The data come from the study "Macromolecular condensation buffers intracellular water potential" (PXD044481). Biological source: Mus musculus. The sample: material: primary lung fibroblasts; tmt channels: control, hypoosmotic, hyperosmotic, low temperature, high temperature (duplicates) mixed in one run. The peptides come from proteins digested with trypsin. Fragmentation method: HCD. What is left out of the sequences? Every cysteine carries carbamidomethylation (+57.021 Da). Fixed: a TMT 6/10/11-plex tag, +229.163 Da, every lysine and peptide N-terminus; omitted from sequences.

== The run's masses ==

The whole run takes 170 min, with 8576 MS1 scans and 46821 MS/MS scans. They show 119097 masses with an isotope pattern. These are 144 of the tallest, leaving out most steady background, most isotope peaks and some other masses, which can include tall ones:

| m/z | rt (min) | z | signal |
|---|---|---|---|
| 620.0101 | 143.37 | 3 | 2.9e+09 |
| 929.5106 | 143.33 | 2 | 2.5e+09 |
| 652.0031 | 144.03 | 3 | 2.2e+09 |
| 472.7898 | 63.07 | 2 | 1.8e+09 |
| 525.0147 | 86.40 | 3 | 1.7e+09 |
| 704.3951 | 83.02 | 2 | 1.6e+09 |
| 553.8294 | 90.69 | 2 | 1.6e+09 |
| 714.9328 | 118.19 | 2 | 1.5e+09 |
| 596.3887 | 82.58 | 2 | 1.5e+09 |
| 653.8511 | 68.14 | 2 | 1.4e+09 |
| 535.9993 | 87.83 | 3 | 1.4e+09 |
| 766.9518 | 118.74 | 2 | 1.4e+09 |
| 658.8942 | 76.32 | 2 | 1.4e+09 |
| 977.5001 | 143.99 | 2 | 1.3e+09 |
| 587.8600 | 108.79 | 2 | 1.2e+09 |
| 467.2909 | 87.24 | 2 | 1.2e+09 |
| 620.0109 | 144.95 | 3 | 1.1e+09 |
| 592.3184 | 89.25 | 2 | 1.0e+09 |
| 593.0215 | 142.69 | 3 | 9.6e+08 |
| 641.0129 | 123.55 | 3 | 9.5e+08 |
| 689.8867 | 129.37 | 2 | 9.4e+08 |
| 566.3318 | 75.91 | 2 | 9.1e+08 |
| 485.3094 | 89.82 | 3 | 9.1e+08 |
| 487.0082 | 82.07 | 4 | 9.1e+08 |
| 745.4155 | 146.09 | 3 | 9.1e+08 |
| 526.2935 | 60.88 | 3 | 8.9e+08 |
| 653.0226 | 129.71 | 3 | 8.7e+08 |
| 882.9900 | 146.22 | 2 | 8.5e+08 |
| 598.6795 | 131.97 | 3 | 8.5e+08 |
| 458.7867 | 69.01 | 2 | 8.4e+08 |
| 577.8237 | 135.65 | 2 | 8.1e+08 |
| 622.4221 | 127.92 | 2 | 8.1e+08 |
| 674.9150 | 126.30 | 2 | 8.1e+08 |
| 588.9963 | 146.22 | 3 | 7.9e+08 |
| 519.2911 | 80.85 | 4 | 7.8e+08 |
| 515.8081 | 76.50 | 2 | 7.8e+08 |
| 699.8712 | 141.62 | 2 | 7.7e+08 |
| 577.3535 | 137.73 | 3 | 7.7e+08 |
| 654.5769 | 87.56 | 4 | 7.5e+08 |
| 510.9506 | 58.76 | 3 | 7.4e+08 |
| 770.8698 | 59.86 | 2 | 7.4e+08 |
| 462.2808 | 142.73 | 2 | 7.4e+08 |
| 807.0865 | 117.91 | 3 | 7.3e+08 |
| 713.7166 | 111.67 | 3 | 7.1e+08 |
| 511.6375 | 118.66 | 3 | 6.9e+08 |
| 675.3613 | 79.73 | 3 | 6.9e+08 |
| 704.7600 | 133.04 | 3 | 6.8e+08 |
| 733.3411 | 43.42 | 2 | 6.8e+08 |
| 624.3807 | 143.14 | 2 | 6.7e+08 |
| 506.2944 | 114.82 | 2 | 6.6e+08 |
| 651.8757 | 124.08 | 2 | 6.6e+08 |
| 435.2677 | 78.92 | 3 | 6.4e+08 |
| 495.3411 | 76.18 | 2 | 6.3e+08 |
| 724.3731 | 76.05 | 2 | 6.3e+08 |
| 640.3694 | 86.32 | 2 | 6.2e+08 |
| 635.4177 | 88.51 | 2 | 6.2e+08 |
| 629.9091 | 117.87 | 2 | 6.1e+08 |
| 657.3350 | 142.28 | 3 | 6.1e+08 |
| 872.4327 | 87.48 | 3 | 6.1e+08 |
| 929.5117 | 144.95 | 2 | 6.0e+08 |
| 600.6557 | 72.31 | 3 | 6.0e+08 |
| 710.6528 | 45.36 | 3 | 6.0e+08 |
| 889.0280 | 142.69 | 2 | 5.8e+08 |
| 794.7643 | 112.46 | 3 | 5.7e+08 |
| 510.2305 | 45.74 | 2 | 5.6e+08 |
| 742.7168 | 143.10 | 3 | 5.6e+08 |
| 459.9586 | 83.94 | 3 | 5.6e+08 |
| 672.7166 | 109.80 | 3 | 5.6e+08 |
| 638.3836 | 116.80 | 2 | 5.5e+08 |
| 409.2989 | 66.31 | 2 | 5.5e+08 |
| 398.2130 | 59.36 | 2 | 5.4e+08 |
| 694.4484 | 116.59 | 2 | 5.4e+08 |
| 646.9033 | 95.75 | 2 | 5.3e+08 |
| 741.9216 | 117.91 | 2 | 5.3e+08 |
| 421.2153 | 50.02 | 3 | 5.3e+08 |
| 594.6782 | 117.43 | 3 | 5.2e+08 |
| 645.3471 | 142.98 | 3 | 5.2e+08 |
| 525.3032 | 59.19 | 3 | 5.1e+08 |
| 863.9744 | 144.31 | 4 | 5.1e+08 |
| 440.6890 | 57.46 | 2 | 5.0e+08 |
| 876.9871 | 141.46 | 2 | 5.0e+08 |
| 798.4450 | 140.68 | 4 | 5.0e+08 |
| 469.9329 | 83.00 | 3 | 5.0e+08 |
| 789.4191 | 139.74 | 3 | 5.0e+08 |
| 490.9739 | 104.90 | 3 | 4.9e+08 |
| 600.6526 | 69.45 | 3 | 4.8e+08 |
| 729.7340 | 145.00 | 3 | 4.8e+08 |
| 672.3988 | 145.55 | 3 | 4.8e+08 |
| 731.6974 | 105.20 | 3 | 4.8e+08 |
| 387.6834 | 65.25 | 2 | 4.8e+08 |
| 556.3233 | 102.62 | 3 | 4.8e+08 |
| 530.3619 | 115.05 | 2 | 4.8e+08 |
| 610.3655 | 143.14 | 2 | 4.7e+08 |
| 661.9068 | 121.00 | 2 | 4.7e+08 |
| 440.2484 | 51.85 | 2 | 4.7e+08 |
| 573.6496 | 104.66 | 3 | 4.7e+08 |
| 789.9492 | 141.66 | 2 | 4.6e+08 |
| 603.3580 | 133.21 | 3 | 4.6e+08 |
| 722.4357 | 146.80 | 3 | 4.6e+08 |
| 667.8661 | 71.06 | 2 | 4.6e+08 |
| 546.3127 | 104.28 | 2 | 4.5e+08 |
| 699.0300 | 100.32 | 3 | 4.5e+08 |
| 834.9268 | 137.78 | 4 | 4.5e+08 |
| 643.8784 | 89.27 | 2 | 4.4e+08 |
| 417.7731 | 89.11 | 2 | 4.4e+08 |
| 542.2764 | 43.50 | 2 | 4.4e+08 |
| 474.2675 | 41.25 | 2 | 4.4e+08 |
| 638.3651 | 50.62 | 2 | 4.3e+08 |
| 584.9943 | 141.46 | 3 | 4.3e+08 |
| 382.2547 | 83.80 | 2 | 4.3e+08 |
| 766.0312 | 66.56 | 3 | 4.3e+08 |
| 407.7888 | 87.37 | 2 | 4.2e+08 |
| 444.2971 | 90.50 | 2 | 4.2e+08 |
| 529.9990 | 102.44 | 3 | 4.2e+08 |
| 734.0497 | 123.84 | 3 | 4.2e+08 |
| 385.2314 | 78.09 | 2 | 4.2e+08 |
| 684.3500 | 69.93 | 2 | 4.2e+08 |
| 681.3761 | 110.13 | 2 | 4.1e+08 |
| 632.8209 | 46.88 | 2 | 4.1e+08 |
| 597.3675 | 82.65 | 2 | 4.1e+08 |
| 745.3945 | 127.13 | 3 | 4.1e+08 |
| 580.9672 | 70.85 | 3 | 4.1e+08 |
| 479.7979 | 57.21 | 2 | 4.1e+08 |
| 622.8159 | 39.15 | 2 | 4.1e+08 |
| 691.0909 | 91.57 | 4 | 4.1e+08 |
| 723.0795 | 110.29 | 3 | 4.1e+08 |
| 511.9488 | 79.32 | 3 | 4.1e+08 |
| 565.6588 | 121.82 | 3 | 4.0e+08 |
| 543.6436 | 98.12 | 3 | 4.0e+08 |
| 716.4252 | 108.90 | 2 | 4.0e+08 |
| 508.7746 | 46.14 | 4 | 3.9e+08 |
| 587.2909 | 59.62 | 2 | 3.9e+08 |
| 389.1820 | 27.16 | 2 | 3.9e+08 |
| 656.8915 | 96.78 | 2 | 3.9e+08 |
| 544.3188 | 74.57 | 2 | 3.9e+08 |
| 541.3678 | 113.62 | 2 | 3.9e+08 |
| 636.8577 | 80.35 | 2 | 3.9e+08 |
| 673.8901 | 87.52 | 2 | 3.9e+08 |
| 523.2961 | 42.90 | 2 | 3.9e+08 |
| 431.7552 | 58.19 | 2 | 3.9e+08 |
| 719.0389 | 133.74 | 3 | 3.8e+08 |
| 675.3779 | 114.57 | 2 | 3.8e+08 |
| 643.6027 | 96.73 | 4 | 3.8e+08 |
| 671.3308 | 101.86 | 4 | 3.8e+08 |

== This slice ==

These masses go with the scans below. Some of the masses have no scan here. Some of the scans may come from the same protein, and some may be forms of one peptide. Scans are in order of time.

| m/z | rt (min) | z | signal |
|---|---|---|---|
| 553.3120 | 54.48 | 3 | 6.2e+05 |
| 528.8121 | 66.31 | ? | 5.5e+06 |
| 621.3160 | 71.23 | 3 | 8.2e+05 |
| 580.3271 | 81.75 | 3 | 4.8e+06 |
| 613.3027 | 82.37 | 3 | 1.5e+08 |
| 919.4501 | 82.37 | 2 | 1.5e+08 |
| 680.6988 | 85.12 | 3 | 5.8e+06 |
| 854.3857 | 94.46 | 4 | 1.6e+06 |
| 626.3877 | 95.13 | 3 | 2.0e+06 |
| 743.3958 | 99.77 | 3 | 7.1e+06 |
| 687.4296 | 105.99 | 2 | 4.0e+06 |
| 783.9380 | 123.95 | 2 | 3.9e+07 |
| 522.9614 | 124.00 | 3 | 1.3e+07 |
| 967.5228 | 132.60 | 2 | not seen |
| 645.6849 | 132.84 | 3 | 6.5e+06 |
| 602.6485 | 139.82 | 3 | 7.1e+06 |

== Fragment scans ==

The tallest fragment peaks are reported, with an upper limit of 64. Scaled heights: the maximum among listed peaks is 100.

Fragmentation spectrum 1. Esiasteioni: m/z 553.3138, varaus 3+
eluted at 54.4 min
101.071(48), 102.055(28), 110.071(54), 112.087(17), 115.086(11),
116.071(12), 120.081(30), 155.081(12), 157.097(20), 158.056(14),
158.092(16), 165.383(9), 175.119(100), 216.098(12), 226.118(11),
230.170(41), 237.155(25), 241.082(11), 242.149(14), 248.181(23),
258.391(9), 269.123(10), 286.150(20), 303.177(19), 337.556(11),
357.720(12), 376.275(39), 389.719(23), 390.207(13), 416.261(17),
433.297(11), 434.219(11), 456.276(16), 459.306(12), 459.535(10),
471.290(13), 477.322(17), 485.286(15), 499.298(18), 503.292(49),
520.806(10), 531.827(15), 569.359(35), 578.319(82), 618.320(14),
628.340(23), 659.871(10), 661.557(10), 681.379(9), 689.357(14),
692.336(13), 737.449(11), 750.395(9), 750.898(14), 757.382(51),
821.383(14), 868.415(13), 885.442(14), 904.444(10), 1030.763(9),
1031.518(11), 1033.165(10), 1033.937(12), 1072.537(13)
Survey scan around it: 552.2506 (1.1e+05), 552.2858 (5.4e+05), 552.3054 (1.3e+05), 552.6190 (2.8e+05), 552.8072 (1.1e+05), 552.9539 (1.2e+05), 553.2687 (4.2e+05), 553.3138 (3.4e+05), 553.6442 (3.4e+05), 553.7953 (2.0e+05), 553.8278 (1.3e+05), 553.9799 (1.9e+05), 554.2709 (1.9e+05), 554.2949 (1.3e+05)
Sequence: SRLPANTADISQR
ID confidence: probable, 90%
Ions assigned: imm Q (101.07); imm R-NH3 (112.09); y1-NH3 (158.09); y1 (175.12); cleaved tag (230.17); b2++ (237.16); y2-NH3 (286.15); y2 (303.18); y3 (390.21); b2-NH3 (456.28); b7++ (485.29); y4 (503.29); b8++ (520.81); b3-NH3 (569.36); b9++ (578.32); y5 (618.32); y6 (689.36); b5-NH3 (737.45); y8 (904.44); y10 (1072.54)

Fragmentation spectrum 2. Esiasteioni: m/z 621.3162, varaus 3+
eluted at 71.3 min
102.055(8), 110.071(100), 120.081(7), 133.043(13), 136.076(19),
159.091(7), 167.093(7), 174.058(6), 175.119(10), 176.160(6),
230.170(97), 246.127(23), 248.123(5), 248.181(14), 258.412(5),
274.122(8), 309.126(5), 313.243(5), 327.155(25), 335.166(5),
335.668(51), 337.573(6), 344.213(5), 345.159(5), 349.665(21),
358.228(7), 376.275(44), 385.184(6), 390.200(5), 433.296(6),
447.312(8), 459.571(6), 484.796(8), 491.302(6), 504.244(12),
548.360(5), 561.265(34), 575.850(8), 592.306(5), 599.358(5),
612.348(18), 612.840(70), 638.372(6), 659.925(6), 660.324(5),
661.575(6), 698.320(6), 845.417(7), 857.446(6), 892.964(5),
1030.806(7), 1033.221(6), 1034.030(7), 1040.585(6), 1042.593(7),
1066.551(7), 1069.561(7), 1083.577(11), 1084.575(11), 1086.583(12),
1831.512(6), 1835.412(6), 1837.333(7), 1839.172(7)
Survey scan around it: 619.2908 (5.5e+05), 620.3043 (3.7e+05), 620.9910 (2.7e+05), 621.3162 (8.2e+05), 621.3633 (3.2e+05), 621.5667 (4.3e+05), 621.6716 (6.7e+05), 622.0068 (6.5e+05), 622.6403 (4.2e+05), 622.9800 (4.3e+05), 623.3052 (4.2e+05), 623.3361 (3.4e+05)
Sequence: unassigned

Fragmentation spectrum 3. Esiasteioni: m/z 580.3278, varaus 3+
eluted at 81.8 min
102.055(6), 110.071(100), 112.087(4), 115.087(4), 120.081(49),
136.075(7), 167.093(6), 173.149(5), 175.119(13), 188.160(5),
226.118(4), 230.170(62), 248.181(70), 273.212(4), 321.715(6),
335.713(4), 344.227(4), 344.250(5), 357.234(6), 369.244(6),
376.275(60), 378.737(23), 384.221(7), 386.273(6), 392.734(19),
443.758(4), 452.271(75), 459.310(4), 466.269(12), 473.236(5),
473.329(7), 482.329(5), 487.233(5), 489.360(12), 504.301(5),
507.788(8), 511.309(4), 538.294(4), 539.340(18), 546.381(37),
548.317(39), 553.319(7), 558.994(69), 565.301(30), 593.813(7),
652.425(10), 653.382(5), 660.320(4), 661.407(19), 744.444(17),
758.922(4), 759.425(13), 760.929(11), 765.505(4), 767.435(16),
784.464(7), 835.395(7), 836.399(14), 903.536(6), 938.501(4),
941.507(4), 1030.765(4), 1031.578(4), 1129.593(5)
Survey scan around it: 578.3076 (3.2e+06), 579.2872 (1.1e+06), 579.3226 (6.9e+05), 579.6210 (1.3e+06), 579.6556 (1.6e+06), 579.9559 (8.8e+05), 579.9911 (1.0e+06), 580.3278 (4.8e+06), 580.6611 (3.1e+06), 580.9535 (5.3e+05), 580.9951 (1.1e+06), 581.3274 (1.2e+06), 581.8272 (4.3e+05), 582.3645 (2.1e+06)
Sequence: RIGNNFM[Oxidation]DGLK
ID confidence: confident, 99%
Ions assigned: imm R-NH3 (112.09); imm F (120.08); cleaved tag (230.17); b4++ (335.71); y1 (376.28); b5-NH3++ (384.22); b1 (386.27); b5++ (392.73); b6++ (466.27); b2-NH3 (482.33); y2 (489.36); y3 (546.38); precursor-CH4SO+++ (558.99); y4 (661.41); y5-CH4SO (744.44); b5-NH3 (767.44); b5 (784.46); b8-CH4SO (1129.59)

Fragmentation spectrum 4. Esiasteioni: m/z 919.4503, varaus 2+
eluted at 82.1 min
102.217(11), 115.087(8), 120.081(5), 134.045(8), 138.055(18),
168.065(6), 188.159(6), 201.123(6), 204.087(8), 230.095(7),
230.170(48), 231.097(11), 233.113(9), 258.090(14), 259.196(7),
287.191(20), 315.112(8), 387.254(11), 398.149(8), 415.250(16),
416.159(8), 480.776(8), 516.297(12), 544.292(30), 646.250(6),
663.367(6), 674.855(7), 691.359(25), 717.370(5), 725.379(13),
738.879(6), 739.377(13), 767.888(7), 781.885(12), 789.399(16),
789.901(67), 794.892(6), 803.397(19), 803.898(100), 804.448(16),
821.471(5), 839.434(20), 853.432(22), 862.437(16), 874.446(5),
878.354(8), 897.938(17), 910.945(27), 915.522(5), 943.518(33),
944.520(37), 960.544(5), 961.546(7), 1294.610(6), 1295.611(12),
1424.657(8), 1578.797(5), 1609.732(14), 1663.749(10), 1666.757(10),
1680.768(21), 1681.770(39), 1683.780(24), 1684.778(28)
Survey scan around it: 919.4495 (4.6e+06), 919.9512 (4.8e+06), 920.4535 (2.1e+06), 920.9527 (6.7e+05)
Sequence: GQEFLRPCGTTEVD
ID confidence: confident, 99%
Ions assigned: imm F (120.08); y1 (134.05); cleaved tag (230.17); y2 (233.11); a1 (259.20); b1 (287.19); internal-PCG (315.11); a2 (387.25); b2 (415.25); internal-PCGT (416.16); a3 (516.30); b3 (544.29); internal-PCGTTE (646.25); a4 (663.37); b4 (691.36); b11++ (738.88); b12++ (803.40); b5 (804.45); y8 (878.35); precursor-NH3++ (910.95); b6-NH3 (943.52); b6-NH3 M+1 (944.52); b6 (960.54); y11 (1294.61)

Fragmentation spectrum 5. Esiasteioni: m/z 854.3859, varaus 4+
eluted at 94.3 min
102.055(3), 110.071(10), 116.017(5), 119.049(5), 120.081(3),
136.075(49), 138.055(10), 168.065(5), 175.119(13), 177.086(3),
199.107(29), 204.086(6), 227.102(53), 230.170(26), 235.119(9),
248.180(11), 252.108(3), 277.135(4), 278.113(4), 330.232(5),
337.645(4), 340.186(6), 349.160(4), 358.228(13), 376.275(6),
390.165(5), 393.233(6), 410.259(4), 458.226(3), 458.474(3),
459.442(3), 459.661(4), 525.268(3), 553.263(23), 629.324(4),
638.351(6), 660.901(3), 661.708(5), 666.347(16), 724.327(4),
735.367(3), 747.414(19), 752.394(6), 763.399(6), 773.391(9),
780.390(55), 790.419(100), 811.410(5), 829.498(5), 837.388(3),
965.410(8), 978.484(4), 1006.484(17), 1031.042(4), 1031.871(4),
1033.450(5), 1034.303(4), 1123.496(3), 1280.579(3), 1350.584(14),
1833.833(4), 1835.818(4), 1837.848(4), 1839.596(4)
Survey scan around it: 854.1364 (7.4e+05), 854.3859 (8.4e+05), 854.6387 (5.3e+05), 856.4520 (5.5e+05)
Sequence: YCLNPEYPELSEPTHNHHPHNYYNSA at M+2
ID confidence: likely, 70%
Runners-up: YCLNPEYPELSEPTHN[Deamidated]HHPHNYYNSA at M+1, unlikely, 20%
Either deamidation, or the instrument picked a heavier isotope.
Ions assigned under the best match: imm E (102.06); imm H (110.07); imm Y (136.08); y2 (177.09); cleaved tag (230.17); internal-PEL (340.19); internal-PHN (349.16); internal-PEY (390.17); b1 (393.23); a2 (525.27); b2 (553.26); a3 (638.35); b3 (666.35); internal-PTHNHH (724.33); a4 (752.39); b4 (780.39); y8 (965.41); a6 (978.48); b6 (1006.48)

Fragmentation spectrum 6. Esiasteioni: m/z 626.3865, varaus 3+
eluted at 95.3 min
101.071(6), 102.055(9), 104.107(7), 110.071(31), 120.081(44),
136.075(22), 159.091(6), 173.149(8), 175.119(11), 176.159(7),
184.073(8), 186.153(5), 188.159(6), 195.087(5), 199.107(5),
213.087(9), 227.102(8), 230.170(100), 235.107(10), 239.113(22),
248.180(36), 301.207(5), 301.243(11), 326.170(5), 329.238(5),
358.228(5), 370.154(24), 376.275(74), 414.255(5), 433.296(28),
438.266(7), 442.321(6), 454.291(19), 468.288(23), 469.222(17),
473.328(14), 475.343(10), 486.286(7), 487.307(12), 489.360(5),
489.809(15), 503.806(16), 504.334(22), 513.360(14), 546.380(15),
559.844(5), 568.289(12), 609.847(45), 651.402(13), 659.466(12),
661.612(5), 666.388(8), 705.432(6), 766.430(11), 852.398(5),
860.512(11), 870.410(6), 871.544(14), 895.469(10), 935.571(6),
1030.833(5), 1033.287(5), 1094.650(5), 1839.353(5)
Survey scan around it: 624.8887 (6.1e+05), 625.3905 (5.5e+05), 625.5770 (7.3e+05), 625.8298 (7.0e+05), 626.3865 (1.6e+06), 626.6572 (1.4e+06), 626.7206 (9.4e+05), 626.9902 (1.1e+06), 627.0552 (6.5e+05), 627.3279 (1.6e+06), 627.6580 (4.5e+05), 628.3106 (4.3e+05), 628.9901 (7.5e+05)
Sequence: YKGQAPDLIGK
ID confidence: confident, 99%
Ions assigned: imm Q (101.07); imm Y (136.08); cleaved tag (230.17); internal-PDL (326.17); y1 (376.28); y2 (433.30); b4++ (468.29); b5++ (503.81); y3 (546.38); b7++ (609.85); y4 (659.47); b8++ (666.39); y6 (871.54); b4 (935.57)

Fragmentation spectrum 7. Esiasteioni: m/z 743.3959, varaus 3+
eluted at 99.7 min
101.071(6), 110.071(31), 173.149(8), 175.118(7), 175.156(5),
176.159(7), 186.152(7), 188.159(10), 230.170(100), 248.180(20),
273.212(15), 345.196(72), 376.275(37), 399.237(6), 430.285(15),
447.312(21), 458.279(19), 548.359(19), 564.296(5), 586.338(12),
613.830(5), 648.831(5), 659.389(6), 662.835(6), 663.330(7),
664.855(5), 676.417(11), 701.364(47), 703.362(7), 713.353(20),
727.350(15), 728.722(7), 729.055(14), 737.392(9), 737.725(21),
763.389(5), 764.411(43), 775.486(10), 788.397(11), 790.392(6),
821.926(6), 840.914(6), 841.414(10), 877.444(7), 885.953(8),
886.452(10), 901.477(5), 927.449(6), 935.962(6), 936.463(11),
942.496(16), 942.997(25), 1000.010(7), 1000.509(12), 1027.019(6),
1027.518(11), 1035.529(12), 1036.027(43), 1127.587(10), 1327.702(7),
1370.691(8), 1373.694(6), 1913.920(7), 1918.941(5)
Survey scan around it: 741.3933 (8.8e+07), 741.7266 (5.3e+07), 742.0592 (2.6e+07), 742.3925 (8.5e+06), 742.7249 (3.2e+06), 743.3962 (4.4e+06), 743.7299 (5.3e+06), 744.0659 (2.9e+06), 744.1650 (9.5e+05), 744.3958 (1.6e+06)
Sequence: DIQDSLTVSNEVQTAK plus a sodium ion in place of a proton (+21.982 Da), site not determined
ID confidence: probable, 90%
Ions assigned: imm Q (101.07); cleaved tag (230.17); b1 (345.20); y1 (376.28); a2 (430.29); y2 (447.31); b2 (458.28); y3 (548.36); y8++ (564.30); b3 (586.34); y9++ (613.83); y4-NH3 (659.39); y4 (676.42); b4 (701.36); precursor-H2O+++ (737.39); precursor-NH3+++ (737.73); y12++ (764.41); y5 (775.49); b5 (788.40); y13++ (821.93); y14-NH3++ (877.44); y14++ (885.95); y14++ M+1 (886.45); b6 (901.48); y15++ (942.50); y15++ M+1 (943.00); y8 (1127.59); y10 (1327.70)

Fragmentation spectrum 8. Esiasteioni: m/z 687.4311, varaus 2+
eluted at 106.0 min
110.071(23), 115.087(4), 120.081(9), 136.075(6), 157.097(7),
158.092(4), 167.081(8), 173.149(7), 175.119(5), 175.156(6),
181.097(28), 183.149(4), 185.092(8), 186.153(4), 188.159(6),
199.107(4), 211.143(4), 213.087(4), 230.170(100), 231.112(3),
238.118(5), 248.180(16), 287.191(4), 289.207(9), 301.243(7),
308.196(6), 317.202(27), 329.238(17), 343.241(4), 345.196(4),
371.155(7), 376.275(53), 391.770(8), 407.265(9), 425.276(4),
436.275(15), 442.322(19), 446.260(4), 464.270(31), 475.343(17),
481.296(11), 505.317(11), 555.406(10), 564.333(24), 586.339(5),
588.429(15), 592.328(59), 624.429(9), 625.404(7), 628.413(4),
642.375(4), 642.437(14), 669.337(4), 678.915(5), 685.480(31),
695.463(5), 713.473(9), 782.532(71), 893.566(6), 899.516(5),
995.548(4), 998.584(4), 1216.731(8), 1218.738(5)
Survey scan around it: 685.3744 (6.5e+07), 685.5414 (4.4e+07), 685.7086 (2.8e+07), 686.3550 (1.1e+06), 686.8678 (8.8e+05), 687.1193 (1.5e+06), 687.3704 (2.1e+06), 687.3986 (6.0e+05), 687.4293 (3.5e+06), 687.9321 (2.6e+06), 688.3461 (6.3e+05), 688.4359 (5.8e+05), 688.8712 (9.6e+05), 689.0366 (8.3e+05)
Sequence: SFQPPLVK
ID confidence: confident, 99%
Ions assigned: imm F (120.08); internal-PL-CO (183.15); internal-PL (211.14); cleaved tag (230.17); a1 (289.21); internal-PPL (308.20); b1 (317.20); y4++ (343.24); y1 (376.28); y5++ (391.77); internal-PPLV (407.27); a2 (436.28); b2-H2O (446.26); b2 (464.27); y2 (475.34); a3 (564.33); y3 (588.43); b3 (592.33); precursor-NH3++ (678.92); y4 (685.48); y5 (782.53); y6-NH3 (893.57); b6 (899.52); b7 (998.58)

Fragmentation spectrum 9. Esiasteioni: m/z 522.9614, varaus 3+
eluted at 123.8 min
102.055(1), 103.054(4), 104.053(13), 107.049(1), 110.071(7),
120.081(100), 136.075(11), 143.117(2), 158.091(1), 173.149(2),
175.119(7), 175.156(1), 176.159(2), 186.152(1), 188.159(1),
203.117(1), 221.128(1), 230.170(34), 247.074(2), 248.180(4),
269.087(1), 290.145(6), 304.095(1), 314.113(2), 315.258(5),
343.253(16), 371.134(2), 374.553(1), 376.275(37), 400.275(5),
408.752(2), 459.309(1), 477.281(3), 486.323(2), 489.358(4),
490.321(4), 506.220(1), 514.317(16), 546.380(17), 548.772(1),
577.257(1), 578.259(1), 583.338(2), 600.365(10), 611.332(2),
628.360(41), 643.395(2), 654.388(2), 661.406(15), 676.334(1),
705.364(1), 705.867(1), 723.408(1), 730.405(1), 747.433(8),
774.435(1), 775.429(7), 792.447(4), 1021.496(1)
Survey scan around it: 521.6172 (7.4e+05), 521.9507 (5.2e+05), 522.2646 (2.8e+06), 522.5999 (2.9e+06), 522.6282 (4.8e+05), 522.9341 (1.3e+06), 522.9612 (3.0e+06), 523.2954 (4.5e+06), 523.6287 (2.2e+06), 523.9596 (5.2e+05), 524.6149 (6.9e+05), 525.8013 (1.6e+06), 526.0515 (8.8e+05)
Compared with scan 3, the neutral mass is about 172.10 Da lighter. The peaks in common include that scan's y1, y2, y3 and y4.
Sequence: IGNNFMDGLK
ID confidence: confident, 99%
Ions assigned: imm M (104.05); imm F (120.08); cleaved tag (230.17); internal-MD (247.07); internal-MDG (304.10); a1 (315.26); b1 (343.25); y1 (376.28); b2 (400.28); a3 (486.32); y2 (489.36); b3 (514.32); y3 (546.38); a4 (600.37); b4-NH3 (611.33); b4 (628.36); y4-H2O (643.40); y4 (661.41); a5 (747.43); y5-H2O (774.44); b5 (775.43); y5 (792.45); b7 (1021.50)

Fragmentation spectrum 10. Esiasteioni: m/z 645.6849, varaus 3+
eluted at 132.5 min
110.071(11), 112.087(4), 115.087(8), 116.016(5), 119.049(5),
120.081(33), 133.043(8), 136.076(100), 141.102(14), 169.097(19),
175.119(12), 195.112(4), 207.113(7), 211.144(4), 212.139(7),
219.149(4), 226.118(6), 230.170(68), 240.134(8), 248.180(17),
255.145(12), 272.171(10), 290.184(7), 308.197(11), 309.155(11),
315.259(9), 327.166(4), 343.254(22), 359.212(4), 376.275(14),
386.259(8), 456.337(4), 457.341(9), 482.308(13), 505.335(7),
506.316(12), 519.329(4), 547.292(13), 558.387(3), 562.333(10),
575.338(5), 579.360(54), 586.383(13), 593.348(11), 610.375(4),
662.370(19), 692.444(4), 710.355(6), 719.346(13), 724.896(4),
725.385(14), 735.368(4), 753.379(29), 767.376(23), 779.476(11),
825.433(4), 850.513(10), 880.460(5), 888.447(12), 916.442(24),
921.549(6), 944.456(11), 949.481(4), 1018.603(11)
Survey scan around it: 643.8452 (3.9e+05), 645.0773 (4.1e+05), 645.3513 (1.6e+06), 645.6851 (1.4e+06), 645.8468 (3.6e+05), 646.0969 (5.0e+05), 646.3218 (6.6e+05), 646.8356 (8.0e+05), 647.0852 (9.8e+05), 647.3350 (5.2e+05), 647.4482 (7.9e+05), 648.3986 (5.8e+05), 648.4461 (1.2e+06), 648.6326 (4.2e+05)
Sequence: LYSCYPAASLPPLPR at M+1
ID confidence: confident, 99%
Ions assigned: imm R-NH3 (112.09); imm C(cam) (133.04); imm Y (136.08); internal-PA-CO (141.10); internal-PA (169.10); y1 (175.12); internal-PP (195.11); internal-LP (211.14); cleaved tag (230.17); internal-PAA (240.13); y2-NH3 (255.15); y2 (272.17); y5++ (290.18); internal-LPP (308.20); a1 (315.26); internal-PAAS (327.17); b1 (343.25); y4 (482.31); b2 (506.32); y5-NH3 (562.33); b3-H2O (575.34); y5 (579.36); b3 (593.35); y6 (692.44); a4 (725.39); b4-H2O (735.37); b4 (753.38); y7 (779.48); y8 (850.51); a5 (888.45); b5 (916.44); y9 (921.55); y10 (1018.60)

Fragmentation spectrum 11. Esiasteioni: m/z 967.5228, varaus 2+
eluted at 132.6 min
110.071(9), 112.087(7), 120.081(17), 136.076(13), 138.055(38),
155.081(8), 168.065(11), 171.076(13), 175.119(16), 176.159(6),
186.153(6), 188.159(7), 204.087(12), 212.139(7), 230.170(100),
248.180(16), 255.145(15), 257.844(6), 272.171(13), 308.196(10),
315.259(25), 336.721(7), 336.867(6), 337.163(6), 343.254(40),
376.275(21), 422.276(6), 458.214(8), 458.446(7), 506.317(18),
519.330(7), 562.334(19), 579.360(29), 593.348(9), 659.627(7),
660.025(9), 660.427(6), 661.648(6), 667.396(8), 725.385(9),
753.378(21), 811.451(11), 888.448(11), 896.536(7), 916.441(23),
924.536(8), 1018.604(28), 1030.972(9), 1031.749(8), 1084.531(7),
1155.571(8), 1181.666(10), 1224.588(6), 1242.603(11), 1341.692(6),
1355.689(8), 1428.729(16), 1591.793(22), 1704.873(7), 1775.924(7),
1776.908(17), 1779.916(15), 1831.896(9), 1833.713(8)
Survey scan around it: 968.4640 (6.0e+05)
Sequence: LYSCYPAASLPPLPR
ID confidence: confident, 99%
Ions assigned: imm R-NH3 (112.09); imm Y (136.08); y1 (175.12); cleaved tag (230.17); y2-NH3 (255.15); y2 (272.17); internal-LPP (308.20); a1 (315.26); b1 (343.25); b2 (506.32); y5-NH3 (562.33); y5 (579.36); b3 (593.35); a4 (725.39); b4 (753.38); a5 (888.45); b5 (916.44); y10 (1018.60); b7 (1084.53); b8 (1155.57); y11 (1181.67); b9-H2O (1224.59); b9 (1242.60); y12 (1341.69); b10 (1355.69); y13 (1428.73); y14 (1591.79)

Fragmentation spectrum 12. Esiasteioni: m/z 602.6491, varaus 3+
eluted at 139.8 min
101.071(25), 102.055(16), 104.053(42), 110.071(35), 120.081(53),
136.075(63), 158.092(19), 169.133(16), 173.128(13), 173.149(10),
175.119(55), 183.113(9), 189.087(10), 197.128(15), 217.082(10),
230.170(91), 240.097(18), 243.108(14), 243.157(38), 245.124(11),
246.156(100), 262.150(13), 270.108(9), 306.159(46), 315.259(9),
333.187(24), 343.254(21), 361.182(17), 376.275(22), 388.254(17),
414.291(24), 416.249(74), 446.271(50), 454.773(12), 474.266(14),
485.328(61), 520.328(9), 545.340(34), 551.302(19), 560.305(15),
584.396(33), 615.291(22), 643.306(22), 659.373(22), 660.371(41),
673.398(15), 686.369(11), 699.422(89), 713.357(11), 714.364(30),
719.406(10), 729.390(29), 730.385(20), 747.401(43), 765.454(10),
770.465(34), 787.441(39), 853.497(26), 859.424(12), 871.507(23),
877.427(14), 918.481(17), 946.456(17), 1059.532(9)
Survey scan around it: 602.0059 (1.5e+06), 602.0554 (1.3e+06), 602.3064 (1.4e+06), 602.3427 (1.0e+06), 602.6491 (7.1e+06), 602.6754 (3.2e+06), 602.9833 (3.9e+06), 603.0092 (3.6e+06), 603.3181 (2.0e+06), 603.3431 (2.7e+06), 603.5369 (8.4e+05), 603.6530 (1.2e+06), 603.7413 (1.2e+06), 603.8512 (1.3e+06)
Sequence: WPFSLSEQQLDAR
ID confidence: confident, 99%
Ions assigned: imm Q (101.07); imm E (102.06); imm F (120.08); y1-NH3 (158.09); y1 (175.12); cleaved tag (230.17); y2 (246.16); y3 (361.18); a1 (388.25); b1 (416.25); y4 (474.27); b3 (660.37); y6-NH3 (713.36); a4 (719.41); b4-H2O (729.39); y6 (730.39); b4 (747.40); y7 (859.42); y8 (946.46); y9 (1059.53)

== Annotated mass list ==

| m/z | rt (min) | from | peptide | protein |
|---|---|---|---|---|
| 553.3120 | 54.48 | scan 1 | SRLPANTADISQR | Herc1 |
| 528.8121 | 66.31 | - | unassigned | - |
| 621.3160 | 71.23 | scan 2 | unassigned | - |
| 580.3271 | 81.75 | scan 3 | RIGNNFM[Oxidation]DGLK | Cnn1 |
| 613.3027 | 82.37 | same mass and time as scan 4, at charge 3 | GQEFLRPCGTTEVD | P4ha2 |
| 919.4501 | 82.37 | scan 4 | GQEFLRPCGTTEVD | P4ha2 |
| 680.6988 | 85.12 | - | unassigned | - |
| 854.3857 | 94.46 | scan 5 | YCLNPEYPELSEPTHNHHPHNYYNSA at M+2 (uncertain) | Cnn1 |
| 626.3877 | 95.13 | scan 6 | YKGQAPDLIGK | Herc1 |
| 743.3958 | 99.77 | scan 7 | DIQDSLTVSNEVQTAK + a sodium ion in place of a proton (+21.982 Da) (site open) | Capza2 |
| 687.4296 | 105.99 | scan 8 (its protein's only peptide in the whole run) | SFQPPLVK | Epb41 (rests on one peptide) |
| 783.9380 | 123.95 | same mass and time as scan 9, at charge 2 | IGNNFMDGLK | Cnn1 |
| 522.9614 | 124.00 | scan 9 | IGNNFMDGLK | Cnn1 |
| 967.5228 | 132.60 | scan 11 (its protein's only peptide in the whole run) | LYSCYPAASLPPLPR | Hs1bp3 (rests on one peptide) |
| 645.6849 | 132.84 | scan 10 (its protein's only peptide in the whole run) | LYSCYPAASLPPLPR at M+1 | Hs1bp3 (rests on one peptide) |
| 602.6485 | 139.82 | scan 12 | WPFSLSEQQLDAR | Snx27 |

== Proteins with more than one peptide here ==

- Scans 1 and 6: 2 peptides of HECT-type E3 ubiquitin transferase (Herc1, E9PZP8). These scans cover residues 3056-3066 and 4778-4790 of its 4859 residues.
- Scans 3, 5 and 9: 3 peptides of Calponin-1 (Cnn1, Q08091). These scans cover residues 45-55 and 272-297 of its 297 residues.